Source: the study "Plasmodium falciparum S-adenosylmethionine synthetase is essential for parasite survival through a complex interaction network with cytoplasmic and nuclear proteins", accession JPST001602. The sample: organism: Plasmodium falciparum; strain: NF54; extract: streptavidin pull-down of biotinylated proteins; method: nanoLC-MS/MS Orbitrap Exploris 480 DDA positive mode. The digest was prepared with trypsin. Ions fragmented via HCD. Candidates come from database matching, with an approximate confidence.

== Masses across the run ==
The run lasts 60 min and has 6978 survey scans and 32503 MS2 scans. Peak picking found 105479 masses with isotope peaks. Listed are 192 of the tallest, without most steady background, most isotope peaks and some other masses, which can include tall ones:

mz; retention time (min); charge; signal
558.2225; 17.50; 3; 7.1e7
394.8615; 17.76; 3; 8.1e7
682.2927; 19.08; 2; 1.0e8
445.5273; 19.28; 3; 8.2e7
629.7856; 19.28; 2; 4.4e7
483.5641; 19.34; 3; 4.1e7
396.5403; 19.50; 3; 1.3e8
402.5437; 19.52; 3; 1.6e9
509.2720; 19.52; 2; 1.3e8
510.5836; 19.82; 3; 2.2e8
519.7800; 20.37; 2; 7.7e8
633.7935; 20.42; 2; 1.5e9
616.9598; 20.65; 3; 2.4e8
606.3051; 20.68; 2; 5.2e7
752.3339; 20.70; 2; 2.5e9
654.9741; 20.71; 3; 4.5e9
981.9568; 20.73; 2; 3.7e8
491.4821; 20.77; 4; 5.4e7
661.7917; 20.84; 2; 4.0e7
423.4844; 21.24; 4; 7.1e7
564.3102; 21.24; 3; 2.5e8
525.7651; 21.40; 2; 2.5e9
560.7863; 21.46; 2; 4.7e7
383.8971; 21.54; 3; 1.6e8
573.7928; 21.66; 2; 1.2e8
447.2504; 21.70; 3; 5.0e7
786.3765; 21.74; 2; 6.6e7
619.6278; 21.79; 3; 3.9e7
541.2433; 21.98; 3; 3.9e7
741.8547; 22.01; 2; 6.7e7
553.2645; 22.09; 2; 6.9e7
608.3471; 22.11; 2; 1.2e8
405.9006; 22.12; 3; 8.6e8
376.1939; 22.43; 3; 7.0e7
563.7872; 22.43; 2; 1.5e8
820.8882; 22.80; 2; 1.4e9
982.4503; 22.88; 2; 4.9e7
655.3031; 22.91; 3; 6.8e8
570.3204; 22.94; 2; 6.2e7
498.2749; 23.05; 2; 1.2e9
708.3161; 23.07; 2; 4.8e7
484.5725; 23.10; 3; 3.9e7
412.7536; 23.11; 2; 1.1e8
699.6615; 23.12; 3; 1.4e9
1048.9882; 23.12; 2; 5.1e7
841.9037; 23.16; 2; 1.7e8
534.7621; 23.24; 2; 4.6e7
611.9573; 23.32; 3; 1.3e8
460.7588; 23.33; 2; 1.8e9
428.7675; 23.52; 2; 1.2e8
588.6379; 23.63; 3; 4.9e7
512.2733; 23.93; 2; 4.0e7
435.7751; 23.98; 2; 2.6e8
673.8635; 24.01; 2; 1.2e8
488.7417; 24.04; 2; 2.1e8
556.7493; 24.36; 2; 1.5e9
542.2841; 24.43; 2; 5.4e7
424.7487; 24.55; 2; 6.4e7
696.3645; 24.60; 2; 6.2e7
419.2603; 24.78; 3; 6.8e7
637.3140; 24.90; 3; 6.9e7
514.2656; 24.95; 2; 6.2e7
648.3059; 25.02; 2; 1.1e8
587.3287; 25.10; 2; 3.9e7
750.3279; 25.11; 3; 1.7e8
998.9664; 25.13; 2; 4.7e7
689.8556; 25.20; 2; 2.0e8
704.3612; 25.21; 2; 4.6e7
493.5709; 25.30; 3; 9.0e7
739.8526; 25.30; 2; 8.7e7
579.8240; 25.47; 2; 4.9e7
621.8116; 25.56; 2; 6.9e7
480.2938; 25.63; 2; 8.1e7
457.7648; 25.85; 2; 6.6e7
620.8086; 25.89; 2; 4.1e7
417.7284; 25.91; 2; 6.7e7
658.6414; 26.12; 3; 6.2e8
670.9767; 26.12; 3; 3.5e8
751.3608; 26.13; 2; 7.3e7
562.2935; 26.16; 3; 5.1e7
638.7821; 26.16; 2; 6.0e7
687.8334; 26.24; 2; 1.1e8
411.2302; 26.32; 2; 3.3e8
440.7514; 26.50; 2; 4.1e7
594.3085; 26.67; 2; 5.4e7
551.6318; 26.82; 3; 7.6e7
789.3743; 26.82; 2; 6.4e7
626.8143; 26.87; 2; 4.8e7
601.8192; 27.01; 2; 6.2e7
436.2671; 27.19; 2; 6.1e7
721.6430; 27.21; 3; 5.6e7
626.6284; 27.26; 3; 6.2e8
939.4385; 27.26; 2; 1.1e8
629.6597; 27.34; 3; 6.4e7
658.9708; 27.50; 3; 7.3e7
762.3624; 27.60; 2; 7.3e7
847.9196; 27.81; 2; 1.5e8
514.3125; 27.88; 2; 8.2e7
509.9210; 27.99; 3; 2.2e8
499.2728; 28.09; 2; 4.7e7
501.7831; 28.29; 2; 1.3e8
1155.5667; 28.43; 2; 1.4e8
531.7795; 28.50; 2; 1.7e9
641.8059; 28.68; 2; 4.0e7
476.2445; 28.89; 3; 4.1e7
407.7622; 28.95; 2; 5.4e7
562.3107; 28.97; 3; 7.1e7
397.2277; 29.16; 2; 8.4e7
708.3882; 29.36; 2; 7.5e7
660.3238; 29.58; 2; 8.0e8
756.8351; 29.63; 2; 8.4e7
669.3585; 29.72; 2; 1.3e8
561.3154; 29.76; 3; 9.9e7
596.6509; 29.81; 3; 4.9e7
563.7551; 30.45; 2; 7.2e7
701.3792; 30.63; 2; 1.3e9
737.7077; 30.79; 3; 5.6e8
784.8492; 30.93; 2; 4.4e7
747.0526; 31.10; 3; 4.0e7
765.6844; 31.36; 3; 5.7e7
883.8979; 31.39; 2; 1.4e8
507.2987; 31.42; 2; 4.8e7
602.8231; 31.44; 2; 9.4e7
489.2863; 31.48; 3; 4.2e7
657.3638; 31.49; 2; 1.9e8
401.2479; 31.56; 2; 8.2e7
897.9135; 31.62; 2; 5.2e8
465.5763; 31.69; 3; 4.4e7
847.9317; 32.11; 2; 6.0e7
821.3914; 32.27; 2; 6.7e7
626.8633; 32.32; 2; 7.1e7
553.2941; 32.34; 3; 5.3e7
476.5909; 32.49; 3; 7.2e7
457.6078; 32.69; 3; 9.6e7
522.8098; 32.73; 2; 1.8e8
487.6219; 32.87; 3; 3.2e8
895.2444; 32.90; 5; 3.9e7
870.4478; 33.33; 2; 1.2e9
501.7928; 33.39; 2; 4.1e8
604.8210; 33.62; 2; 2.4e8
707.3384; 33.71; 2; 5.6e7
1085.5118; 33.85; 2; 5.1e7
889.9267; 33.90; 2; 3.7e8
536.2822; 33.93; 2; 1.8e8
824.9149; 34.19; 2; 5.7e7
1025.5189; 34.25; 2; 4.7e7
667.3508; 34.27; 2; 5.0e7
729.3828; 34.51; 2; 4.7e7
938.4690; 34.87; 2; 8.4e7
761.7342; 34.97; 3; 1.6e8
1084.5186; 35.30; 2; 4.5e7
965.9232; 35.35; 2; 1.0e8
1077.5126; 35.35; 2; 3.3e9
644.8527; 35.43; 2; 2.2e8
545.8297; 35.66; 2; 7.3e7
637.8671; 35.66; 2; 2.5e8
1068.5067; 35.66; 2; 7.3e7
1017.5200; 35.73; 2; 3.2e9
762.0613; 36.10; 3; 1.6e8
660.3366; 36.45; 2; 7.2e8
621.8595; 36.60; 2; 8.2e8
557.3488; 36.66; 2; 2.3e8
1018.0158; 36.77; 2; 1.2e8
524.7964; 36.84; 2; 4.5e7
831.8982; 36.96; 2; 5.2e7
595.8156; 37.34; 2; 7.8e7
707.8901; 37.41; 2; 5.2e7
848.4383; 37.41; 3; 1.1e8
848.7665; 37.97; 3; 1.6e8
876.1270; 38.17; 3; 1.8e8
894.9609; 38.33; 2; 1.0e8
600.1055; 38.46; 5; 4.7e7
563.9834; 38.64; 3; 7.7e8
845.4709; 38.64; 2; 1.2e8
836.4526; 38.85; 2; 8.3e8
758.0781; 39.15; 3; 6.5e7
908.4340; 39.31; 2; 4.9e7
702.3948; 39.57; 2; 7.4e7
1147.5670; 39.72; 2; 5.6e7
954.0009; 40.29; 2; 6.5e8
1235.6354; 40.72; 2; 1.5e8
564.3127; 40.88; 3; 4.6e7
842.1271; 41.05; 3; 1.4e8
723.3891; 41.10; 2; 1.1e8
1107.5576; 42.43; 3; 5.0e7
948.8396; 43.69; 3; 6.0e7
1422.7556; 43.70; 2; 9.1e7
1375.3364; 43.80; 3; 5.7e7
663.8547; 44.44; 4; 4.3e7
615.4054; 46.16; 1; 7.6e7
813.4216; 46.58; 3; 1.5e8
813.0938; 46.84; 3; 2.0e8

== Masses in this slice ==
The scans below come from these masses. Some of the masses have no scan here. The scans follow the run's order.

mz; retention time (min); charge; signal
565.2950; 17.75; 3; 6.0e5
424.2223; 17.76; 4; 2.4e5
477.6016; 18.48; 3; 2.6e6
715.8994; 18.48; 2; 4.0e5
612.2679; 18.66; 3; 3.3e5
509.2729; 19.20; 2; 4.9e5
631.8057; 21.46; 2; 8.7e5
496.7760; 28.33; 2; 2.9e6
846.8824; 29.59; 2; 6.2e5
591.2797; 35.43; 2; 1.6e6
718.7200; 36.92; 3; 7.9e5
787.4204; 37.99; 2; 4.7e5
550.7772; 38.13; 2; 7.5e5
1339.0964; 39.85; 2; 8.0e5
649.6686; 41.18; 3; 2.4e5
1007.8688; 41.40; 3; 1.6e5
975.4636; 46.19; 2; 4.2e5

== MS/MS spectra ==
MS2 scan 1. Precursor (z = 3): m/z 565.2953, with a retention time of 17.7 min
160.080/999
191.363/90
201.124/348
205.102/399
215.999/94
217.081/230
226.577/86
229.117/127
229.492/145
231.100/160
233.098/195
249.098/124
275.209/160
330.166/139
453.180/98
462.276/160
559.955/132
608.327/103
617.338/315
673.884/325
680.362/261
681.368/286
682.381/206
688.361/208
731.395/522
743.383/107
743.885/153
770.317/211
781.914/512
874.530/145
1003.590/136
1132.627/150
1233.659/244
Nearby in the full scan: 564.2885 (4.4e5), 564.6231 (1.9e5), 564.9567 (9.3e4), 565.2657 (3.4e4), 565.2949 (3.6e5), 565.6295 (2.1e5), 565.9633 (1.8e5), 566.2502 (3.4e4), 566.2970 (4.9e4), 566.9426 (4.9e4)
Peak identities:
- 731.395: y12²⁺
- 781.914: y13²⁺
- 205.102: a2
- 201.124: int. DL-CO
- 673.884: y11²⁺
- 617.338: y10²⁺
- 1233.659: y10
- 217.081: int. TD
- 233.098: b2
- 231.100: int. TE
- 275.209: y2
- 1132.627: y9
- 874.530: y7
- 330.166: int. TDL
- 1003.590: y8
- 229.117: int. DL
- 608.327: y10-H2O²⁺
Call: MTDLTEEQKETLKK (prob. 99%)

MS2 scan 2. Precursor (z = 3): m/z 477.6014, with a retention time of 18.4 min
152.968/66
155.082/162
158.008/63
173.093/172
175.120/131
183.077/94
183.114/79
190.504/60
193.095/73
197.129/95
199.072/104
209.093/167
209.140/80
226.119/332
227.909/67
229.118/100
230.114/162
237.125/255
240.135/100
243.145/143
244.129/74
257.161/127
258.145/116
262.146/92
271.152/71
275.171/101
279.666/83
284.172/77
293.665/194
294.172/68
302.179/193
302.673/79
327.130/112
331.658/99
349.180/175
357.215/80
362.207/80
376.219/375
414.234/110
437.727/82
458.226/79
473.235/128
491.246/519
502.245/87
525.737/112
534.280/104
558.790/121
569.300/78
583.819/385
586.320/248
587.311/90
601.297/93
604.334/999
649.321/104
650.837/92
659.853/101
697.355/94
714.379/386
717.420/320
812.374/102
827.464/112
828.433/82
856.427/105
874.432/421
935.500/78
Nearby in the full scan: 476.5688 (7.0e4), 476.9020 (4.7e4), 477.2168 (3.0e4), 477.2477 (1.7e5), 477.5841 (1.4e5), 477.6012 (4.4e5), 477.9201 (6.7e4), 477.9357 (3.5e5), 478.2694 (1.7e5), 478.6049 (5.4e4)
Peak identities:
- 604.334: y5
- 491.246: y4
- 714.379: b6
- 376.219: y3
- 717.420: y6
- 237.125: y4-H2O²⁺
- 586.320: b5
- 293.665: b5²⁺
- 349.180: b6-NH3²⁺
- 230.114: int. TQ
- 473.235: y4-H2O
- 257.161: y2-H2O
- 258.145: y2-NH3
- 827.464: b7
- 414.234: b7²⁺
- 275.171: y2
- 229.118: int. ID
- 697.355: b6-NH3
- 650.837: y11-NH3²⁺
- 587.311: y5-NH3
- 357.215: b3
- 302.673: y5²⁺
- 458.226: int. IDTQ
- 569.300: b5-NH3
- 244.129: int. KD
Call: IKDTQQIIDTQK (prob. 99%)

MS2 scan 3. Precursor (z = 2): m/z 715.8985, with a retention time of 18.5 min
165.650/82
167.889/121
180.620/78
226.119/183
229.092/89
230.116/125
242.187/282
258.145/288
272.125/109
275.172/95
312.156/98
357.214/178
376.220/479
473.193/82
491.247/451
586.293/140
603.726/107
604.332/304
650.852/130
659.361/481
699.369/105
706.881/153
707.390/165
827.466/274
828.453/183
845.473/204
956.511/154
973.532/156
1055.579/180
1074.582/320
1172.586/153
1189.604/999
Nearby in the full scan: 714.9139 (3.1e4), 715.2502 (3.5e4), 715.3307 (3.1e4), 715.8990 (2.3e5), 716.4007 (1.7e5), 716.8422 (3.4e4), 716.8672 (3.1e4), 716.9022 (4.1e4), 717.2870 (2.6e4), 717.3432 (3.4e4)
Same neutral mass as scan 2, in a different charge state and at about the same time. Shared peaks include scan 2's b3, b7, y2, y3, y4 and y5.
Peak identities:
- 1189.604: y10
- 659.361: y11²⁺
- 376.220: y3
- 491.247: y4
- 1074.582: y9
- 604.332: y5
- 258.145: y2-NH3
- 242.187: b2
- 827.466: b7
- 845.473: y7
- 828.453: y7-NH3
- 1055.579: b9
- 357.214: b3
- 707.390: parent-NH3²⁺
- 973.532: y8
- 956.511: y8-NH3
- 1172.586: y10-NH3
- 230.116: int. TQ
- 275.172: y2
Call: IKDTQQIIDTQK (prob. 99%)

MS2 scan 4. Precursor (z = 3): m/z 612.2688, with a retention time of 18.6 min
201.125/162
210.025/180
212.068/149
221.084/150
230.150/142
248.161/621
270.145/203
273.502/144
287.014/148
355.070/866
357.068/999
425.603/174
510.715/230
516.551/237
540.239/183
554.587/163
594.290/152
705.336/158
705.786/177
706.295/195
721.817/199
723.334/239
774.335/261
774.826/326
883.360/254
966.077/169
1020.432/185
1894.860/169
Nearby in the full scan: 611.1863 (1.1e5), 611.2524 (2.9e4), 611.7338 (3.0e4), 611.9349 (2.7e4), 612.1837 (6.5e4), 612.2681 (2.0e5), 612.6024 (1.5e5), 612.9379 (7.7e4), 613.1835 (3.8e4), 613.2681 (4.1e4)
Peak identities:
- 248.161: y2
- 774.335: y12²⁺
- 883.360: y7
- 723.334: y6
- 516.551: y12³⁺
- 510.715: y8²⁺
- 270.145: b3-H2O
- 706.295: y6-NH3
- 1020.432: y8
- 540.239: b5
- 705.786: y11²⁺
- 705.336: y6-H2O
- 230.150: y2-H2O
Call: SSIHDFQHC[+57.0215]MNTETK (prob. 99%)

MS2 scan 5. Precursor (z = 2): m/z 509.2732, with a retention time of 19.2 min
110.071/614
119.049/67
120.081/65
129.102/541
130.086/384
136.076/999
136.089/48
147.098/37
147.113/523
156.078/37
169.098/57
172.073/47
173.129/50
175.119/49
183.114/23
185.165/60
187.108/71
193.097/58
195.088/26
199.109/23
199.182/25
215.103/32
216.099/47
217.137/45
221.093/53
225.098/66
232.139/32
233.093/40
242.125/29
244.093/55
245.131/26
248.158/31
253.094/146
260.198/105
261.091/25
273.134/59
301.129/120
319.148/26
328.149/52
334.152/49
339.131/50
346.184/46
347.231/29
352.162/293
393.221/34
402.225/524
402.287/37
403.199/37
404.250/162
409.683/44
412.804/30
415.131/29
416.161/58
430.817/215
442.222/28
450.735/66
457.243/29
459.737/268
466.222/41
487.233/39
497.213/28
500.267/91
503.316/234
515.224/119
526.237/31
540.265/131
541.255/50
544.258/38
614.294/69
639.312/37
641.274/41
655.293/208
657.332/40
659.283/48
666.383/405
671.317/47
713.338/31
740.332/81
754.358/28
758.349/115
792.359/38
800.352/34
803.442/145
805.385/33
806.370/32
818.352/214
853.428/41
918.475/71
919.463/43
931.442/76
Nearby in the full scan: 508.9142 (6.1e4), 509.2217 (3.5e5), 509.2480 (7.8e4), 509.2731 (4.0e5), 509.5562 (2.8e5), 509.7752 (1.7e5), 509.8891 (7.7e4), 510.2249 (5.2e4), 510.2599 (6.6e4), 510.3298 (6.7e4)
Peak identities: -
Call: no peptide assigned

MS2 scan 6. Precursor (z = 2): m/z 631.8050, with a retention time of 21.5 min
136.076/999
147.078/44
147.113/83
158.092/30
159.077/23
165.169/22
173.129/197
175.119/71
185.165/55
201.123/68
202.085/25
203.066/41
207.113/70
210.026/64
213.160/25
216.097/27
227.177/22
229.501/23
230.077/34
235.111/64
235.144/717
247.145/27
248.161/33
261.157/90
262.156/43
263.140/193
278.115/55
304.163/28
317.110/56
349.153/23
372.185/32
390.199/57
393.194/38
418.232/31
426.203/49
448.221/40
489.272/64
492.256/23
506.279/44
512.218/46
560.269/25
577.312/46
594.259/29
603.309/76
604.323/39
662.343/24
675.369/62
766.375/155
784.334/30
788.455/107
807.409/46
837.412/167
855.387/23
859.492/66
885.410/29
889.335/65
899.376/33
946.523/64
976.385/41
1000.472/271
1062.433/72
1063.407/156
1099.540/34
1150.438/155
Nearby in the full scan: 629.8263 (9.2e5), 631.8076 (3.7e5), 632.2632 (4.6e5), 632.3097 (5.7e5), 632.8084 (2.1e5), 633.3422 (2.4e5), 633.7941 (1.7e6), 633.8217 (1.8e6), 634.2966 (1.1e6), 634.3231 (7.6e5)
Peak identities:
- 136.076: immonium Y
- 235.144: a2
- 1000.472: y8
- 263.140: b2
- 837.412: y7
- 766.375: y6
- 261.157: y2
- 147.113: y1
- 603.309: y5
- 489.272: y4
- 390.199: y3
- 278.115: int. YN
- 426.203: b3
- 512.218: int. YAYN
- 448.221: int. AYNV
- 1099.540: y9
- 372.185: y3-H2O
- 349.153: int. AYN
Call: YVYAYNVENK (prob. 90%)

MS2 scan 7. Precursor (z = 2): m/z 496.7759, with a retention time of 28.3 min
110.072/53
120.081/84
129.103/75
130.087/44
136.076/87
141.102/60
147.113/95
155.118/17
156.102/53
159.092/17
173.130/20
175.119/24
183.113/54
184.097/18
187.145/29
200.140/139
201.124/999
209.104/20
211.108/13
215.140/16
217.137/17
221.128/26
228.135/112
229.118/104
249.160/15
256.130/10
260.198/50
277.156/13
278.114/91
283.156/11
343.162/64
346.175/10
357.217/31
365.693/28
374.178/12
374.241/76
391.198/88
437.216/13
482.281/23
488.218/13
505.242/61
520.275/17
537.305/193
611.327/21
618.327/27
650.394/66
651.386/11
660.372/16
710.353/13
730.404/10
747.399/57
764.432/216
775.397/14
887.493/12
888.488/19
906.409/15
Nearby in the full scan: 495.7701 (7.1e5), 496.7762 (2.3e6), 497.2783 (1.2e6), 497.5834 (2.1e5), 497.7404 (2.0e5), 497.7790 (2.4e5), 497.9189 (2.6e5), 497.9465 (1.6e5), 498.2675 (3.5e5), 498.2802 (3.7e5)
Peak identities:
- 201.124: a2
- 764.432: y6
- 537.305: y4
- 200.140: int. IN-CO
- 228.135: int. IN
- 229.118: b2
- 147.113: y1
- 278.114: int. YN
- 391.198: int. NIY
- 136.076: immonium Y
- 374.241: y3
- 129.103: y1-H2O
- 650.394: y5
- 343.162: b3
- 505.242: int. NIYN
- 747.399: y6-NH3
- 260.198: y2
- 130.087: y1-NH3
- 357.217: y3-NH3
- 520.275: y4-NH3
- 249.160: int. IY-CO
- 211.108: b2-H2O
- 277.156: int. IY
Call: DINIYNIK (prob. 98%)

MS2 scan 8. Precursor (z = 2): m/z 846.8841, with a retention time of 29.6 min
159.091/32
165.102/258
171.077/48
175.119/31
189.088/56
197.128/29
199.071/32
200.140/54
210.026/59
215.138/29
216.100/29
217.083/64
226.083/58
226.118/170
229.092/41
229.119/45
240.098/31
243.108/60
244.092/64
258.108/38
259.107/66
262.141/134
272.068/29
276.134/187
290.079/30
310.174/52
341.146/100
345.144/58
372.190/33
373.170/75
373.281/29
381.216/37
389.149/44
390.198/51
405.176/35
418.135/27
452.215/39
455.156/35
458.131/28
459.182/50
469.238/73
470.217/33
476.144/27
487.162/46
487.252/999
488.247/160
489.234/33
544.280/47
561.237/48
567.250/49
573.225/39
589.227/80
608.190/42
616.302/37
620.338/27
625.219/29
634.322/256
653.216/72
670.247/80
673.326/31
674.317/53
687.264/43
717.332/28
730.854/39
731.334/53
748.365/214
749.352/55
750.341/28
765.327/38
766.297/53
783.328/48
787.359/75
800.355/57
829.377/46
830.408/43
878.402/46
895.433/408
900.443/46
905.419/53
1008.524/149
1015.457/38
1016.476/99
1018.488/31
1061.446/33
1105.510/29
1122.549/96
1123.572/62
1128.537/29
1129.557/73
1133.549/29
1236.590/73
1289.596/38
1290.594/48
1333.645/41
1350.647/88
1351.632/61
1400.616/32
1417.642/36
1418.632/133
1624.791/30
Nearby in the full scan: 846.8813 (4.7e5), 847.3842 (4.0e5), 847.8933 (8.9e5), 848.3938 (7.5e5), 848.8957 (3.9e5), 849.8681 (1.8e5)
Peak identities:
- 276.134: b2
- 787.359: y6
- 259.107: b2-NH3
- 310.174: y2
- 544.280: y4
- 900.443: y7
- 1015.457: y8
- 381.216: y3
- 1417.642: y11
- 405.176: b3
- 1400.616: y11-NH3
- 673.326: y5
- 1128.537: y9
Call: FQEC[+57.0215]LDINEYAYK (prob. 90%)

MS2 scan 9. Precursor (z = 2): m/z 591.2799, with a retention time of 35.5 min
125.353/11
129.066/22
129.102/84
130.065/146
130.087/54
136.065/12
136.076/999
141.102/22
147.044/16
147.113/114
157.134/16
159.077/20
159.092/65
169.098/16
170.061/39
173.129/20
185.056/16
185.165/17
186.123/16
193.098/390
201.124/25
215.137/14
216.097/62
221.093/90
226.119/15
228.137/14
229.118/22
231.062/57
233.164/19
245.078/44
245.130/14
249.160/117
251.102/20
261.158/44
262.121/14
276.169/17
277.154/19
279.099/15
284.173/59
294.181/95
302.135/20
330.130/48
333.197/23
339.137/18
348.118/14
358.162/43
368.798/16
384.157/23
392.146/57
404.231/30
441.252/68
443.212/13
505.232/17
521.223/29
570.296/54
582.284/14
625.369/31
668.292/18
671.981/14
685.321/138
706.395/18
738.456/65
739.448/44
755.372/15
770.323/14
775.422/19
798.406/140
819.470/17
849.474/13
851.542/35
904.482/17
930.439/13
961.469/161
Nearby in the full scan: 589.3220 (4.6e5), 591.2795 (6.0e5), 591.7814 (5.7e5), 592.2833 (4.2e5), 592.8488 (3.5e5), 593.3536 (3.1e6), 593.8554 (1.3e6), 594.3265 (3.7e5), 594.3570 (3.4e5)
Peak identities:
- 136.076: immonium Y
- 193.098: a2
- 961.469: y7
- 798.406: y6
- 685.321: y5
- 147.113: y1
- 294.181: y2
- 221.093: b2
- 129.102: y1-H2O
- 441.252: y3
- 392.146: int. DEF
- 570.296: y4
- 130.087: y1-NH3
- 245.078: int. DE
- 358.162: int. IDE
- 521.223: int. YIDE
- 201.124: int. ID-CO
- 384.157: b3
- 229.118: int. ID
- 277.154: y2-NH3
- 668.292: y5-NH3
- 505.232: int. IDEF
Call: GYYIDEFFK (prob. 99%)

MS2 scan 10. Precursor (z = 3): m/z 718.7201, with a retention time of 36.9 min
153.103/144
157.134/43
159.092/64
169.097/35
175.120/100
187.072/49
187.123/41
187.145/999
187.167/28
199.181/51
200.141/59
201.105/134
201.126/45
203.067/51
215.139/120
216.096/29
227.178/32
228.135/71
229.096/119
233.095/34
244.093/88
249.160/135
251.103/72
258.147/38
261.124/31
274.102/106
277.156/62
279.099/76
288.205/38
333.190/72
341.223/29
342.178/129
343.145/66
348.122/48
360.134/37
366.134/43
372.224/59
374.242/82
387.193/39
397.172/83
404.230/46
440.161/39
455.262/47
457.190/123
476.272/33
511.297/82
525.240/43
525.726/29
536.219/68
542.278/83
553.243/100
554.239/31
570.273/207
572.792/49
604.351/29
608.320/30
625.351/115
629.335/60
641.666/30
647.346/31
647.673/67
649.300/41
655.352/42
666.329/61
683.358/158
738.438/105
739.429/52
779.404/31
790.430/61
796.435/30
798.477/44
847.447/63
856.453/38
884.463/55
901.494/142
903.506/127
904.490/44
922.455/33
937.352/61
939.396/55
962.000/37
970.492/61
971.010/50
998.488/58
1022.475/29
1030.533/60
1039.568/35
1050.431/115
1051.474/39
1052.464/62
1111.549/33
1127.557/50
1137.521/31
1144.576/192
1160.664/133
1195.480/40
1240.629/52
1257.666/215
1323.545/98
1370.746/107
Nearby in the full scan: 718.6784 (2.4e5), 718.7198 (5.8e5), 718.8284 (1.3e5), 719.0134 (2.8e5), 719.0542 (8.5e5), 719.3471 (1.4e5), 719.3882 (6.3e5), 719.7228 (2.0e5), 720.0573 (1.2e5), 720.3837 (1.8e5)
Peak identities:
- 187.145: a2
- 1257.666: y10
- 570.273: int. PMNNL
- 1144.576: y9
- 683.358: int. PMNNLI
- 901.494: y7
- 342.178: int. NNL
- 457.190: int. PMNN
- 215.139: b2
- 625.351: y5
- 1370.746: y11
- 738.438: y6
- 511.297: y4
- 374.242: y3
- 343.145: int. PMN
- 847.447: y14-H2O²⁺
- 790.430: y13-H2O²⁺
- 970.492: y16²⁺
- 629.335: y10²⁺
- 1030.533: y8
- 884.463: y7-NH3
- 1240.629: y10-NH3
- 1127.557: y9-NH3
- 572.792: y9²⁺
- 455.262: int. NNLI
- 856.453: y14²⁺
- 360.134: int. MNN
- 962.000: y16-NH3²⁺
- 647.346: y16³⁺
- 608.320: y5-NH3
Call: TLPMNNLIINEYINHNIK (prob. 99%)

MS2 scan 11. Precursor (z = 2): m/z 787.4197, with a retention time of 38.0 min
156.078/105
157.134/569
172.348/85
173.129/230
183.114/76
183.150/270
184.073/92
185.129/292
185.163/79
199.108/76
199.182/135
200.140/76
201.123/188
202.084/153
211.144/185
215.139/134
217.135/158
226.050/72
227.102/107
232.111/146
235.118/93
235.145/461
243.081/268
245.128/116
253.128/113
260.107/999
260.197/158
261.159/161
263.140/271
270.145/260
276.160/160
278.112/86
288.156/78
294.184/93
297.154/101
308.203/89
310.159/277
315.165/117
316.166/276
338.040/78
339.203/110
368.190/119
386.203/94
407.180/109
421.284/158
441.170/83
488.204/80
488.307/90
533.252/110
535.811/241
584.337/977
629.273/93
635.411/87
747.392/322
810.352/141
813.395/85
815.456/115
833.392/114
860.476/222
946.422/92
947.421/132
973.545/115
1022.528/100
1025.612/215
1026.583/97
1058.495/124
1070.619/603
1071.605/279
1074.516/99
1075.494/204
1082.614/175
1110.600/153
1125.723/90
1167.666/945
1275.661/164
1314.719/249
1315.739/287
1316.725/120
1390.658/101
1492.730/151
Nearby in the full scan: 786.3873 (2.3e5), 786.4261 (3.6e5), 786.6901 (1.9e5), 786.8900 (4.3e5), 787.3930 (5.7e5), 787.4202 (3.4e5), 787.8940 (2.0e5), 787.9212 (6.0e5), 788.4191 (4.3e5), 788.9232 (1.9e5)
Peak identities:
- 260.107: b2
- 584.337: y10²⁺
- 1167.666: y10
- 1070.619: y9
- 747.392: y6
- 1314.719: y11
- 535.811: y9²⁺
- 860.476: y7
- 276.160: y2
- 421.284: int. PPII
- 232.111: a2
- 973.545: y8
- 533.252: y4
- 407.180: b3
- 635.411: int. PPIITL
Call: VC[+57.0215]FPPIITLQEEK (prob. 99%)

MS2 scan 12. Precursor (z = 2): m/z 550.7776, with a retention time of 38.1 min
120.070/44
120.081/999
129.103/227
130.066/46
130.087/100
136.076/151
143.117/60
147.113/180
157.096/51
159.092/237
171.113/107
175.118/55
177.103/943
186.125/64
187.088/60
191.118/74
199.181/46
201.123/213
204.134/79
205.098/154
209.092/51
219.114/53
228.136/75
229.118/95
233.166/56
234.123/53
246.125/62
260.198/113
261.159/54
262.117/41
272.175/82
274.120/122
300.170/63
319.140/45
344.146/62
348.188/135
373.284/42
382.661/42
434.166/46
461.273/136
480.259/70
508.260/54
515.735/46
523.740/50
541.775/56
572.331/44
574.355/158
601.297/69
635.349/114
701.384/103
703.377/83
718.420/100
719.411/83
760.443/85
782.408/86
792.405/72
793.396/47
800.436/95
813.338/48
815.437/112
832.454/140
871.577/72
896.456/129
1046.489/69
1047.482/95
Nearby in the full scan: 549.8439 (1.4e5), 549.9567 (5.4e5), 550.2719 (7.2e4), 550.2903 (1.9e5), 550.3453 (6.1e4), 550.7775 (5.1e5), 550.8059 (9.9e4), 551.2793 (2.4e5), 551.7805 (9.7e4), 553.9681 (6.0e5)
Peak identities:
- 120.081: immonium F
- 177.103: a2
- 129.103: y1-H2O
- 201.123: int. DL-CO
- 147.113: y1
- 205.098: b2
- 832.454: y7-CH4SO
- 896.456: y7
- 635.349: y5
- 260.198: y2
- 130.087: y1-NH3
- 718.420: y6-CH4SO
- 229.118: int. DL
- 782.408: y6
- 187.088: b2-H2O
- 541.775: parent-H2O²⁺
- 234.123: int. FN-CO
- 319.140: b3
- 373.284: y3
- 262.117: int. FN
Call: GFNFM[+15.9949]DLLK (prob. 99%)

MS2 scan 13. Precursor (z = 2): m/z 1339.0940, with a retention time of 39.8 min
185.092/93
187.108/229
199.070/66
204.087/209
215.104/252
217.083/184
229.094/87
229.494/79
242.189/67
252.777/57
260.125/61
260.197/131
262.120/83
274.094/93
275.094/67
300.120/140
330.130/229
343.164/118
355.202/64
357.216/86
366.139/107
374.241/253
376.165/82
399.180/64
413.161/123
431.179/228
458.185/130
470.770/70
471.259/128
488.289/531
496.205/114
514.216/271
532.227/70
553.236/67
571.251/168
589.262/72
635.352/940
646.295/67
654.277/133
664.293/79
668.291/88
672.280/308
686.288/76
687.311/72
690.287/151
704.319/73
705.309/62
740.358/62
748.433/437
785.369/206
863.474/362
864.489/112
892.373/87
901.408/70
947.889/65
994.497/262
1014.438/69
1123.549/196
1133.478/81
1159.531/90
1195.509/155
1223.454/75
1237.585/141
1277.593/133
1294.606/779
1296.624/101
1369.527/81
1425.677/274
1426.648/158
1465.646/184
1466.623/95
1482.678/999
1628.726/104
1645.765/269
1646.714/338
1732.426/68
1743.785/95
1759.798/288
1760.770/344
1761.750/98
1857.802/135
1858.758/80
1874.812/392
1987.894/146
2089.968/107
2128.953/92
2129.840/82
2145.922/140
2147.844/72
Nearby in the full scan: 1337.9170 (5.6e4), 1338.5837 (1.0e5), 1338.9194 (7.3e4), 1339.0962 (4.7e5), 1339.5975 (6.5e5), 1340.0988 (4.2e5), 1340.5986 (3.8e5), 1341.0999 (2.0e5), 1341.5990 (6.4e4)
Peak identities:
- 1482.678: y13
- 635.352: y5
- 1294.606: y11
- 488.289: y4
- 748.433: y6
- 1874.812: y16
- 863.474: y7
- 672.280: b7-H2O
- 1759.798: y15
- 1425.677: y12
- 514.216: b5-H2O
- 1645.765: y14
- 994.497: y8
- 374.241: y3
- 215.104: b2
- 330.130: b3
- 187.108: a2
- 431.179: b4
- 785.369: b8-H2O
- 1123.549: y9
- 217.083: int. DT
- 1465.646: y13-NH3
- 1195.509: b11
- 690.287: b7
- 1987.894: y17
- 1237.585: y10
- 2145.922: y19
- 1857.802: y16-NH3
- 1277.593: y11-NH3
- 260.197: y2
- 471.259: y4-NH3
- 413.161: b4-H2O
- 343.164: int. LDN
- 1628.726: y14-NH3
- 2128.953: y19-NH3
- 229.094: int. NN
- 357.216: y3-NH3
- 262.120: int. FN
- 376.165: int. FNN
- 704.319: y12-H2O²⁺
- 532.227: b5
- 1014.438: b10-H2O
- 242.189: y2-H2O
- 199.070: int. DT-H2O
- 260.125: int. TTG
Call: DVDTTGTLDNYGMGNEMDIFNNLK (prob. 99%)

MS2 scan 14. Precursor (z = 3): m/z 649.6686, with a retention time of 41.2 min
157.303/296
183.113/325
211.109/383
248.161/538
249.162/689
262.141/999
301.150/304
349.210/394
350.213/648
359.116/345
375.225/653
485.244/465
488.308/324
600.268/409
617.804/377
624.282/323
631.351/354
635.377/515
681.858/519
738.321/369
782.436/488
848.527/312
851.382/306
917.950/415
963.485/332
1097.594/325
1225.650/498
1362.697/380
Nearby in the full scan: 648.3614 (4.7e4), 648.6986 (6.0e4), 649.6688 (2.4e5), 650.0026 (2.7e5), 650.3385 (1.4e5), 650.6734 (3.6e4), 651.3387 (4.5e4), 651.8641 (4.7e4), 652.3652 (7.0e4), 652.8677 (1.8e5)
Peak identities:
- 262.141: y2
- 375.225: y3
- 681.858: y11²⁺
- 635.377: y5
- 1225.650: y10
- 782.436: y6
- 211.109: b2-NH3
- 1362.697: y11
- 488.308: y4
- 851.382: b7
Call: INDELHELSNFFLIDK (prob. 99%)

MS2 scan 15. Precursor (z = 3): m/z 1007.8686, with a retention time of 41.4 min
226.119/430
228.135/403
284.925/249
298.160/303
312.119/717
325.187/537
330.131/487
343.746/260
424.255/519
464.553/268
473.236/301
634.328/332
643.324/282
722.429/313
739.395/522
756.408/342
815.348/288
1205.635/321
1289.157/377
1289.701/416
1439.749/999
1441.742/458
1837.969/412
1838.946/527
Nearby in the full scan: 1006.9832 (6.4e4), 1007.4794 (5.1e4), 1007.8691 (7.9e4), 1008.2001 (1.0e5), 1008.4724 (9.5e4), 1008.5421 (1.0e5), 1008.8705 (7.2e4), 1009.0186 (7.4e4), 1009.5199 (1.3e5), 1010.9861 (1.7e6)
Peak identities: -
Call: no confident match

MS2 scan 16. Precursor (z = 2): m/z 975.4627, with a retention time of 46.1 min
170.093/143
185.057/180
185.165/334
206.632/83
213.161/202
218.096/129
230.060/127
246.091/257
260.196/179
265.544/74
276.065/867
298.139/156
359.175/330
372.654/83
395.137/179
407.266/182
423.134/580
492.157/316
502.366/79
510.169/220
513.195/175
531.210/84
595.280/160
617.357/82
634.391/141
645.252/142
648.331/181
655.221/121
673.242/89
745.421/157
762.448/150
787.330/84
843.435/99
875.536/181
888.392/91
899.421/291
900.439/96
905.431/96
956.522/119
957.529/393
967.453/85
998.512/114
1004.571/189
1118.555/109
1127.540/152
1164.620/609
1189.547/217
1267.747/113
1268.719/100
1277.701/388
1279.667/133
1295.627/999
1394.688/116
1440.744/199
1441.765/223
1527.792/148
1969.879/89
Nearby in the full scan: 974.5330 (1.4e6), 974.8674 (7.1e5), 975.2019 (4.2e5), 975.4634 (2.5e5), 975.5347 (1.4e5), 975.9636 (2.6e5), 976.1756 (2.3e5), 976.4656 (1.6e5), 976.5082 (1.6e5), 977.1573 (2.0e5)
Peak identities:
- 276.065: b2
- 1164.620: y9
- 423.134: b3
- 1277.701: y10
- 492.157: b4-H2O
- 510.169: b4
- 1440.744: y11
- 1004.571: y8
- 407.266: y3
- 875.536: y7
- 395.137: a3
- 260.196: y2
- 513.195: int. DFSY
- 745.421: y6-NH3
- 762.448: y6
- 1527.792: y12
- 634.391: y5
- 655.221: b5-H2O
- 617.357: y5-NH3
Call: C[+57.0215]DFSYIC[+57.0215]EIQNLFIK (prob. 99%)

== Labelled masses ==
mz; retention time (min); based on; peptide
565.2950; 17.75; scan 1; MTDLTEEQKETLKK
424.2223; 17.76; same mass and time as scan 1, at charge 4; MTDLTEEQKETLKK
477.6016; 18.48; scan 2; IKDTQQIIDTQK
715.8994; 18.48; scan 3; IKDTQQIIDTQK
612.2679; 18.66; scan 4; SSIHDFQHC[+57.0215]MNTETK
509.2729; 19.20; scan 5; no label
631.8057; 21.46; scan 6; YVYAYNVENK
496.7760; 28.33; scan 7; DINIYNIK
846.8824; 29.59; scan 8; FQEC[+57.0215]LDINEYAYK
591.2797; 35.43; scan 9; GYYIDEFFK
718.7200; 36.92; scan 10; TLPMNNLIINEYINHNIK
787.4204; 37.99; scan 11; VC[+57.0215]FPPIITLQEEK
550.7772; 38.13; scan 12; GFNFM[+15.9949]DLLK
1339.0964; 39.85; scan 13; DVDTTGTLDNYGMGNEMDIFNNLK
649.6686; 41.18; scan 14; INDELHELSNFFLIDK
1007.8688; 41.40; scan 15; no label
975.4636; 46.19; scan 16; C[+57.0215]DFSYIC[+57.0215]EIQNLFIK